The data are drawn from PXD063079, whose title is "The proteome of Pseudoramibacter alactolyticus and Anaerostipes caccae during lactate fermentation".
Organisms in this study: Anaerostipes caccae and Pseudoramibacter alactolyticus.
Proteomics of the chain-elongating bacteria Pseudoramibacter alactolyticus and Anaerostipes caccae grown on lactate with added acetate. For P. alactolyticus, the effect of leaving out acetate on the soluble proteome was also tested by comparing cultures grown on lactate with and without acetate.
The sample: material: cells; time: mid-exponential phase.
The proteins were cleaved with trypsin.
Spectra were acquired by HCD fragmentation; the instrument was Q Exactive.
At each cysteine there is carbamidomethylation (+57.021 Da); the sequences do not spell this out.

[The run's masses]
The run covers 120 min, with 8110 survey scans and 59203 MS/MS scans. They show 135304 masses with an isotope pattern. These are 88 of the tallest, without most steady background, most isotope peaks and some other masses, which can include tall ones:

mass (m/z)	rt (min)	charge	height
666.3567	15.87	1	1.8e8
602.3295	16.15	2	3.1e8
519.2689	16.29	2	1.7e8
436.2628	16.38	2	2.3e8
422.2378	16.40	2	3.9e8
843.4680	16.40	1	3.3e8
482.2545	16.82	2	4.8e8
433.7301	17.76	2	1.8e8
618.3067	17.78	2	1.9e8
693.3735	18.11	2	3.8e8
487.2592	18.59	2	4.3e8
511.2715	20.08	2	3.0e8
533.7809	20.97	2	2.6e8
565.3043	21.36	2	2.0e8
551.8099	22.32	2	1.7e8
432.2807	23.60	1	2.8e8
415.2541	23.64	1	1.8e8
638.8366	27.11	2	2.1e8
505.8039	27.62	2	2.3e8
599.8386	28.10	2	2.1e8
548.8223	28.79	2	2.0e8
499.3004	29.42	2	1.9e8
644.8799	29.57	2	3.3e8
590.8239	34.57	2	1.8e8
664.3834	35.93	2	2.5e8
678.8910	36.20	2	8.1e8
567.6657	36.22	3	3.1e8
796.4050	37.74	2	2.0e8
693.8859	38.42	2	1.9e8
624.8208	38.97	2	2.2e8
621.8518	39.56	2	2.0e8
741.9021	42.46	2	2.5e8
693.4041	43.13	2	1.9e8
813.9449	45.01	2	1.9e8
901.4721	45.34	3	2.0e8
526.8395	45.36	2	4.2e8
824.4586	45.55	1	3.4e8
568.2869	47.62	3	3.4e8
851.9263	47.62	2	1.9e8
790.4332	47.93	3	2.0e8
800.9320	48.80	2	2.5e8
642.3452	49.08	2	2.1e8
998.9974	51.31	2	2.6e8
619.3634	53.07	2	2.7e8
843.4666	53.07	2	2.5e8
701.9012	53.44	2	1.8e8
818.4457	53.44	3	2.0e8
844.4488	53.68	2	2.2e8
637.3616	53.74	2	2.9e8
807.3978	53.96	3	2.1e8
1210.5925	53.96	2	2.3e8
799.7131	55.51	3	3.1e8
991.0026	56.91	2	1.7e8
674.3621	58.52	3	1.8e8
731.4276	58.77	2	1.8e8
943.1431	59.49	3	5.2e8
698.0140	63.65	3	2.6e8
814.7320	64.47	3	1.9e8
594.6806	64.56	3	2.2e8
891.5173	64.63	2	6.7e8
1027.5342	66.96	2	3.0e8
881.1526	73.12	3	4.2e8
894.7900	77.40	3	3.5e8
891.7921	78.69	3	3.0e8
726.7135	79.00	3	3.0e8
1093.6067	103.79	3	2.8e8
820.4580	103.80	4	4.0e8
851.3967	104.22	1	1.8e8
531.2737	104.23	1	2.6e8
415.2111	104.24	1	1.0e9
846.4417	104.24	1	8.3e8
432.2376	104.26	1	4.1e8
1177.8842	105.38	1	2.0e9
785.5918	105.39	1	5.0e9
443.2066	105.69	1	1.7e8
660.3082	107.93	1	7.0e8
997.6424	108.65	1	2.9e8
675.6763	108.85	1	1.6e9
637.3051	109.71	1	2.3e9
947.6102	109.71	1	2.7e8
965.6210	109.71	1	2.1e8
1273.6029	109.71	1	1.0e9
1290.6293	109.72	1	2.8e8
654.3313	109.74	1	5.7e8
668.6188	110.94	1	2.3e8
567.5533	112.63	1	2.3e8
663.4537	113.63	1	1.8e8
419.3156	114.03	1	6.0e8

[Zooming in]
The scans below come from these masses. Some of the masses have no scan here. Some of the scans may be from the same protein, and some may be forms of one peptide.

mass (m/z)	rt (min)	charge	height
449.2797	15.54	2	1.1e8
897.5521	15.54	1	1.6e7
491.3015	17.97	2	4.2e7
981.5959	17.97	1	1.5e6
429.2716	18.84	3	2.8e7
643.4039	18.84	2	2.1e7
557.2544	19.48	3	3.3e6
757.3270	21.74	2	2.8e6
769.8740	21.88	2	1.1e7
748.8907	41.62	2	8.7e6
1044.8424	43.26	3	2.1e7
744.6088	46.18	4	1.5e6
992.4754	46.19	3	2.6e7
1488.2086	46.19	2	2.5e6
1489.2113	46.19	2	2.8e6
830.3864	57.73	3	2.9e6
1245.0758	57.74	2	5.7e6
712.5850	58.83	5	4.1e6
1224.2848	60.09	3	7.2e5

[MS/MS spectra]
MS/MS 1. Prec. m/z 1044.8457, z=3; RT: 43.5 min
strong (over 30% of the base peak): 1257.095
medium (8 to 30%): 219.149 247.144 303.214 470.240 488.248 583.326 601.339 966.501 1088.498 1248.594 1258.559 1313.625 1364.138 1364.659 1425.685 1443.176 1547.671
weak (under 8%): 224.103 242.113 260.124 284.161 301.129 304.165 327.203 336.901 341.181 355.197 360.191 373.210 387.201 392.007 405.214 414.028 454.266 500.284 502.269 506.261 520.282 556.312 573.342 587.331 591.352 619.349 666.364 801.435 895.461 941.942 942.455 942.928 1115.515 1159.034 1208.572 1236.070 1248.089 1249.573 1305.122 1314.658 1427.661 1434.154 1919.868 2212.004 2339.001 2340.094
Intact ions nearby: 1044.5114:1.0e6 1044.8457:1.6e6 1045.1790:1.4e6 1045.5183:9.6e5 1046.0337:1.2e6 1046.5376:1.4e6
First choice: FVGTTIPVSAFEGREDGTWDAGTAAYEKR at M+1 (almost certain)
Ion assignments: [(1257.10, "y23^2+"), (966.50, "y9"), (219.15, "a2"), (1443.18, "y27^2+"), (1425.69, "y13"), (1248.59, "y23-17^2+"), (1364.14, "y25^2+"), (247.14, "b2"), (488.25, "b5-18"), (601.34, "b6-18"), (1313.63, "y24^2+"), (303.21, "y2"), (242.11, "int. GTT-18"), (1159.03, "y21^2+"), (1249.57, "y11-18"), (506.26, "b5"), (591.35, "a6"), (304.17, "b3"), (1208.57, "y22^2+"), (1115.52, "y20^2+"), (2212.00, "y20-18"), (1248.09, "y23-18^2+"), (619.35, "b6"), (405.21, "b4"), (502.27, "int. PVSAF"), (387.20, "b4-18"), (355.20, "int. PVSA"), (895.46, "y8"), (666.36, "y5"), (373.21, "int. GTTI"), (941.94, "y17^2+"), (1305.12, "y24-17^2+"), (284.16, "int. PVS"), (360.19, "y6-18^2+"), (260.12, "int. GTT")]

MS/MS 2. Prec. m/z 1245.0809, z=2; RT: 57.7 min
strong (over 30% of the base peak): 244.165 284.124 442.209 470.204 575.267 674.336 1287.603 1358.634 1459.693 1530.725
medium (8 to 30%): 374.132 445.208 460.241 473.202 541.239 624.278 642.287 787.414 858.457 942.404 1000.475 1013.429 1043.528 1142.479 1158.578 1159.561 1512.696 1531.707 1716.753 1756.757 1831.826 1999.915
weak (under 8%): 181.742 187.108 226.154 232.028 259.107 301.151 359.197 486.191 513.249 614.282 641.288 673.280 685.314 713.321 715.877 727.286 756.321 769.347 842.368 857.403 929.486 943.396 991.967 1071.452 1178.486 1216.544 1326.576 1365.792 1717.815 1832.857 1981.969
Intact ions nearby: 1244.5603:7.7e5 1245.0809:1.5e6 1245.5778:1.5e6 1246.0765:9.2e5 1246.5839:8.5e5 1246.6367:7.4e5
First choice: QFDVPADWATAEDNAAIVDTDPK (almost certain)
Ion assignments: [(284.12, "int. PAD"), (244.17, "y2"), (1287.60, "y12"), (1459.69, "y14"), (1530.73, "y15"), (674.34, "y6"), (1358.63, "y13"), (575.27, "y5"), (470.20, "int. PADW"), (473.20, "b4-17"), (541.24, "int. PADWA"), (1158.58, "y11"), (787.41, "y7"), (1043.53, "y10"), (374.13, "b3-17"), (460.24, "y4"), (858.46, "y8"), (1999.92, "y19"), (942.40, "b8-17"), (642.29, "int. PADWAT"), (1013.43, "b9-17"), (1831.83, "y17"), (1000.48, "y19^2+"), (1512.70, "y15-18"), (929.49, "y9"), (756.32, "b7-17"), (991.97, "y19-17^2+"), (226.15, "y2-18"), (259.11, "b2-17"), (641.29, "b6-17"), (359.20, "y3")]

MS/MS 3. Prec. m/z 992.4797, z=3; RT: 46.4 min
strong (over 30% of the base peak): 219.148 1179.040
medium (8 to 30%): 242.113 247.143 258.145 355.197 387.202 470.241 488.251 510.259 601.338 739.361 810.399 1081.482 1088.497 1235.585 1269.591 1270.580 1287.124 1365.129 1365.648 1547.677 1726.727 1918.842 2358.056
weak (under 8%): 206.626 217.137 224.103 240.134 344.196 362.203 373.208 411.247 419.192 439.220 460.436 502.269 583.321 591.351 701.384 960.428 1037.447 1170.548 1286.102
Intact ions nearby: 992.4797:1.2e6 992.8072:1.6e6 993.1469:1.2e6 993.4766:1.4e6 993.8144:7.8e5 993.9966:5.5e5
First choice: FVGTTIPVSAFEGREDGTWDAGTAAYEK (highly likely)
Ion assignments: [(1179.04, "y22^2+"), (219.15, "a2"), (810.40, "y8"), (488.25, "b5-18"), (1365.13, "y26^2+"), (247.14, "b2"), (355.20, "int. PVSA"), (387.20, "b4-18"), (601.34, "b6-18"), (510.26, "y4"), (1235.59, "y23^2+"), (739.36, "y7"), (1269.59, "y12"), (258.15, "y2-18"), (1037.45, "y19^2+"), (1286.10, "y24^2+"), (502.27, "int. PVSAF"), (439.22, "y3"), (373.21, "int. GTTI")]

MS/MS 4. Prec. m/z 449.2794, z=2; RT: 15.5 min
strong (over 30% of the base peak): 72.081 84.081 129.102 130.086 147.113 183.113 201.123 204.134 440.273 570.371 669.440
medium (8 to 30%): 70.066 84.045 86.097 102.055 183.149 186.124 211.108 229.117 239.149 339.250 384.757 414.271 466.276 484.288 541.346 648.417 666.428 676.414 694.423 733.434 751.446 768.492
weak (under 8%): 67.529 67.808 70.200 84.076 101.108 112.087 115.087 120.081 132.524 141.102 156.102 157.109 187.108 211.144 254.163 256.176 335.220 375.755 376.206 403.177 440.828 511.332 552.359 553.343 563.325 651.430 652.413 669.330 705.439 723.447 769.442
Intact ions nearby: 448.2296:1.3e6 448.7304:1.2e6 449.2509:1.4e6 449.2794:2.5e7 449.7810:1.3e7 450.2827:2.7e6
First choice: EVVRPIGK (almost certain)
Ion assignments: [(201.12, "a2"), (669.44, "y6"), (84.08, "imm K-17"), (129.10, "y1-18"), (204.13, "y2"), (72.08, "imm V"), (440.27, "parent-18^2+"), (147.11, "y1"), (130.09, "y1-17"), (570.37, "y5"), (733.43, "b7-18"), (102.06, "a1"), (70.07, "imm P"), (466.28, "b4-18"), (666.43, "a6"), (186.12, "y2-18"), (229.12, "b2"), (676.41, "b6-18"), (751.45, "b7"), (414.27, "y4"), (84.05, "imm E-18"), (86.10, "imm L/I"), (183.15, "int. PI-28"), (694.42, "b6"), (484.29, "b4"), (384.76, "y7^2+"), (211.11, "b2-18"), (256.18, "int. VR"), (187.11, "y2-17"), (101.11, "imm K"), (723.45, "a7"), (112.09, "imm R-17"), (652.41, "y6-17"), (553.34, "y5-17"), (211.14, "int. PI"), (335.22, "y6^2+"), (563.33, "b5-18"), (254.16, "int. RP")]

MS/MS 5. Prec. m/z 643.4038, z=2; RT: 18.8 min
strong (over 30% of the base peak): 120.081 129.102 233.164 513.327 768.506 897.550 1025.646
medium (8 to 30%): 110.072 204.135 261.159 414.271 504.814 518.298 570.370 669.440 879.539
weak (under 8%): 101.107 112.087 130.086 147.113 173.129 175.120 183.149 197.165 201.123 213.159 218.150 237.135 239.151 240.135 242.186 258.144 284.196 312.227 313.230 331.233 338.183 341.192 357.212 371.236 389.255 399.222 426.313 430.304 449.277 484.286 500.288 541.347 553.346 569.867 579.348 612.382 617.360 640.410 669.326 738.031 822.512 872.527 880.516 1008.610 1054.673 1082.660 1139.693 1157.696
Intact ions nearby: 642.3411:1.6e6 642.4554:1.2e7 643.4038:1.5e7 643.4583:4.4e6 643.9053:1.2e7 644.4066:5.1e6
Compared with scan 4, the neutral mass is about 388.25 Da heavier. Shared peaks include scan 4's y1, y2, y4, y5 and y6. Moved by the same mass: that scan's b2 to 617.36 (b5 here), b4 to 872.53 (b7 here), b6 to 1082.66 (b9 here), b7 to 1139.69 (b10 here).
First choice: FIKEVVRPIGK (almost certain)
Ion assignments: [(129.10, "y1-18"), (897.55, "y8"), (233.16, "a2"), (1025.65, "y9"), (513.33, "y9^2+"), (768.51, "y7"), (120.08, "imm F"), (669.44, "y6"), (570.37, "y5"), (518.30, "b4"), (204.14, "y2"), (414.27, "y4"), (261.16, "b2"), (504.81, "y9-17^2+"), (879.54, "y8-18"), (240.14, "int. KE-18"), (147.11, "y1"), (872.53, "b7"), (569.87, "y10^2+"), (242.19, "int. IK"), (880.52, "y8-17"), (130.09, "y1-17"), (1139.69, "b10"), (449.28, "y8^2+"), (357.21, "int. KEV"), (101.11, "imm K"), (1082.66, "b9"), (617.36, "b5"), (484.29, "int. EVVR"), (1008.61, "y9-17"), (389.26, "b3"), (500.29, "b4-18"), (1054.67, "a9"), (258.14, "int. KE"), (112.09, "imm R-17"), (553.35, "y5-17")]

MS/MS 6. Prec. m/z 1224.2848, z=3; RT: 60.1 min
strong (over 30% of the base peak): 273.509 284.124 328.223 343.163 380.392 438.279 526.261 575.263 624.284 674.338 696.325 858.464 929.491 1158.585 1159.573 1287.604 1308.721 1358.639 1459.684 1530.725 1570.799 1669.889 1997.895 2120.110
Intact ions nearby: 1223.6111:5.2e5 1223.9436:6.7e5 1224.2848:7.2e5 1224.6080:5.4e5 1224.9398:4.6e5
First choice: AVDAGVDPTILKQFDVPADWATAEDNAAIVDTDPK at M+2 (highly likely)
Ion assignments: [(328.22, "int. TIL"), (1358.64, "y13"), (284.12, "int. PAD"), (674.34, "y6"), (1158.59, "y11"), (1669.89, "b16"), (1530.73, "y15"), (1570.80, "b15"), (1459.68, "y14"), (1308.72, "b13"), (929.49, "y9"), (575.26, "y5"), (858.46, "y8"), (1287.60, "y12"), (343.16, "int. VDAG")]

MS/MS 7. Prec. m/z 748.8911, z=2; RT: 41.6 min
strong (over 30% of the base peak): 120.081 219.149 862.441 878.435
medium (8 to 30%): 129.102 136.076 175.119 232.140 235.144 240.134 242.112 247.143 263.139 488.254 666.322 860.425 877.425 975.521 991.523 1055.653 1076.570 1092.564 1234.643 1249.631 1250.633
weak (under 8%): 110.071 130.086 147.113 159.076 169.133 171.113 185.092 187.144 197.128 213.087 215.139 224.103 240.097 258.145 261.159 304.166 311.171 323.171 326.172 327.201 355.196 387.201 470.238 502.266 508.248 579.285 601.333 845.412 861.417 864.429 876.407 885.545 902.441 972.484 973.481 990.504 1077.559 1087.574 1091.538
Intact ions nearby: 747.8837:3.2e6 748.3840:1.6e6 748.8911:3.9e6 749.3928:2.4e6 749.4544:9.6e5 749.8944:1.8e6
First choice: FVGTTIP[+15.9949]VSAFEGR (more likely than not)
Ion assignments: [(878.44, "y8"), (120.08, "imm F"), (219.15, "a2"), (1250.63, "y12"), (860.43, "y8-18"), (247.14, "b2"), (232.14, "y2"), (1092.56, "y10"), (991.52, "y9"), (175.12, "y1"), (488.25, "b5-18"), (240.13, "int. VGT-18"), (666.32, "y6"), (197.13, "int. TI-18"), (601.33, "b6-18"), (258.15, "int. VGT"), (159.08, "int. GT"), (387.20, "b4-18"), (304.17, "b3"), (579.29, "y5"), (861.42, "y8-17"), (187.14, "int. TI-28"), (215.14, "int. TI"), (508.25, "y4")]

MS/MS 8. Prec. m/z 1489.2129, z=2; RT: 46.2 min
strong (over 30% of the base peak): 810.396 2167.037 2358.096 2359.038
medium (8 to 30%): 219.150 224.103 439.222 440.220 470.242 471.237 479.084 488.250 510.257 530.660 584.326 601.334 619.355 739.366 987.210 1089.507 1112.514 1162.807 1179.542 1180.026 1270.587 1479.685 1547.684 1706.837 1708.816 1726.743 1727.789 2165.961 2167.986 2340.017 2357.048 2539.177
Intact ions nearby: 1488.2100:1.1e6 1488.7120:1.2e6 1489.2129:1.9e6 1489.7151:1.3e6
First choice: FVGTTIPVSAFEGREDGTWDAGTAAYEK at M+2 (highly likely)
Ion assignments: [(810.40, "y8"), (2357.05, "y22"), (439.22, "y3"), (601.33, "b6-18"), (488.25, "b5-18"), (1479.69, "parent-17^2+"), (1706.84, "b16"), (739.37, "y7"), (510.26, "y4"), (2340.02, "y22-17"), (1726.74, "y16"), (619.36, "b6"), (219.15, "a2")]

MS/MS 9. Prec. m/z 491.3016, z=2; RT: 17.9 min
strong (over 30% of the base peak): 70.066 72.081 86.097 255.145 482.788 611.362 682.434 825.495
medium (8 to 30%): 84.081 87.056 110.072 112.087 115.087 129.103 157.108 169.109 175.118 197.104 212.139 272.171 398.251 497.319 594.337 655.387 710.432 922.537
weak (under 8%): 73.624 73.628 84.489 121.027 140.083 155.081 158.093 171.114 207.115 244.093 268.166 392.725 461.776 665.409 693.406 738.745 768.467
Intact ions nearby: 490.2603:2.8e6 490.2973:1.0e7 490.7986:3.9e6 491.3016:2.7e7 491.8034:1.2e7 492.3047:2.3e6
First choice: RGIAVNVPR (almost certain)
Ion assignments: [(482.79, "parent-17^2+"), (70.07, "imm P"), (255.15, "y2-17"), (611.36, "b6"), (72.08, "imm V"), (825.50, "y8"), (86.10, "imm L/I"), (682.43, "a7"), (710.43, "b7"), (175.12, "y1"), (112.09, "imm R-17"), (157.11, "y1-18"), (655.39, "y6"), (272.17, "y2"), (497.32, "b5"), (197.10, "b2-17"), (398.25, "b4"), (87.06, "imm N"), (594.34, "b6-17"), (158.09, "y1-17"), (693.41, "b7-17"), (768.47, "y7"), (171.11, "int. GI")]

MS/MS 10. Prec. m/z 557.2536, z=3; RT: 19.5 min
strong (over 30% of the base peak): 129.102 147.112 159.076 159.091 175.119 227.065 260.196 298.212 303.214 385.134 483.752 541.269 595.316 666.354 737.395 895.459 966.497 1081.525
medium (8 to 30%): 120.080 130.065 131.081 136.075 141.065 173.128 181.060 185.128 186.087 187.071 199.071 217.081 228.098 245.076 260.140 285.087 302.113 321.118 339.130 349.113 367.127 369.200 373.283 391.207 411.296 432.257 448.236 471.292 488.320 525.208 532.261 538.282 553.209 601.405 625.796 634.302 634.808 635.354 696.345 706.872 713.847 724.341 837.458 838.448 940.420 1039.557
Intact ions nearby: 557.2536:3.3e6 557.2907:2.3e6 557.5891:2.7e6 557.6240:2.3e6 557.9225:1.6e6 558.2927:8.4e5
First choice: EDGTWDAGTAAYEKR (almost certain)
Ion assignments: [(159.09, "imm W"), (737.40, "y6"), (666.35, "y5"), (895.46, "y8"), (595.32, "y4"), (1081.53, "y10"), (966.50, "y9"), (303.21, "y2"), (159.08, "int. GT"), (175.12, "y1"), (385.13, "b4-18"), (541.27, "y10^2+"), (227.07, "b2-18"), (483.75, "y9^2+"), (131.08, "int. GT-28"), (838.45, "y7"), (136.08, "imm Y"), (432.26, "y3"), (217.08, "a2"), (448.24, "y8^2+"), (302.11, "int. WD"), (625.80, "y11-17^2+"), (634.81, "y11^2+ isotope"), (187.07, "int. DA"), (634.30, "y11^2+"), (141.07, "int. GT-18"), (532.26, "y10-18^2+"), (369.20, "y6^2+"), (245.08, "b2")]

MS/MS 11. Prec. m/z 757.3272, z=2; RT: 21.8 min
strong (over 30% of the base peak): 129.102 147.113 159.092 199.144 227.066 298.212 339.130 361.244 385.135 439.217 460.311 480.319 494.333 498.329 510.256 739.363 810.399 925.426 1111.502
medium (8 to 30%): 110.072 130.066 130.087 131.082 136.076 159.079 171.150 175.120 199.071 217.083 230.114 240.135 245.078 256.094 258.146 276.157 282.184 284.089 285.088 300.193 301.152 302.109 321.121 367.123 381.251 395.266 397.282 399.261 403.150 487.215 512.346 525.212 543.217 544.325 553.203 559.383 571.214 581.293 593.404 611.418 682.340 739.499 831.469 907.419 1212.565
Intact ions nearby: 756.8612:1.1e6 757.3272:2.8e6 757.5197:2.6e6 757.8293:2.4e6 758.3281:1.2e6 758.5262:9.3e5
Against scan 10, the neutral mass is about 156.10 Da lighter. The peaks in common include scan 10's b2. Moved by the same mass: scan 10's y2 to 147.11 (y1 here), y3 to 276.16 (y2 here), y4 to 439.22 (y3 here), y5 to 510.26 (y4 here), y6 to 581.29 (y5 here).
First choice: EDGTWDAGTAAYEK (almost certain)
Ion assignments: [(925.43, "y9"), (810.40, "y8"), (1111.50, "y10"), (159.09, "imm W"), (385.14, "b4-18"), (147.11, "y1"), (739.36, "y7"), (439.22, "y3"), (129.10, "y1-18"), (510.26, "y4"), (227.07, "b2-18"), (581.29, "y5"), (130.09, "y1-17"), (136.08, "imm Y"), (403.15, "b4"), (258.15, "y2-18"), (245.08, "b2"), (276.16, "y2"), (682.34, "y6"), (907.42, "y9-18"), (571.21, "b5-18"), (301.15, "int. AGTA"), (217.08, "a2"), (230.11, "int. AGT"), (1212.57, "y11"), (284.09, "b3-18")]

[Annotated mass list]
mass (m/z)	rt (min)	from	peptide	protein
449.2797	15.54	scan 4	EVVRPIGK	nifJ
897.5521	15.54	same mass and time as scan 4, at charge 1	EVVRPIGK	nifJ
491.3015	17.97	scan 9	RGIAVNVPR	nifJ
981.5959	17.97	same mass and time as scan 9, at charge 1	RGIAVNVPR	nifJ
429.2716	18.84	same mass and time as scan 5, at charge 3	FIKEVVRPIGK	nifJ
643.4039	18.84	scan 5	FIKEVVRPIGK	nifJ
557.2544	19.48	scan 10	EDGTWDAGTAAYEKR	nifJ
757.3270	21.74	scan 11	EDGTWDAGTAAYEK	nifJ
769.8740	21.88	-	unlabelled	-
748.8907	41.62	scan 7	FVGTTIP[+15.9949]VSAFEGR (uncertain)	nifJ, if the peptide is right
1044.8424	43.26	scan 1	FVGTTIPVSAFEGREDGTWDAGTAAYEKR at M+1	nifJ
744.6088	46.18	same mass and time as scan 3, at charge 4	FVGTTIPVSAFEGREDGTWDAGTAAYEK	nifJ
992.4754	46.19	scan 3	FVGTTIPVSAFEGREDGTWDAGTAAYEK	nifJ
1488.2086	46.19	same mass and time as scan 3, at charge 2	FVGTTIPVSAFEGREDGTWDAGTAAYEK	nifJ
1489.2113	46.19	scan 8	FVGTTIPVSAFEGREDGTWDAGTAAYEK at M+2	nifJ
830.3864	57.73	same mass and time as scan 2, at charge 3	QFDVPADWATAEDNAAIVDTDPK	nifJ
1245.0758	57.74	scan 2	QFDVPADWATAEDNAAIVDTDPK	nifJ
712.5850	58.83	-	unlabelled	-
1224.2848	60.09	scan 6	AVDAGVDPTILKQFDVPADWATAEDNAAIVDTDPK at M+2	nifJ

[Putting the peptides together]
- Scans 1, 2, 3, 4, 5, 6, 8, 9, 10 and 11: 9 peptides of Pyruvate:ferredoxin oxidoreductase (nifJ, E6MEU9). These scans cover residues 608-690 of its 1175 residues. Scan 7 may belong here too.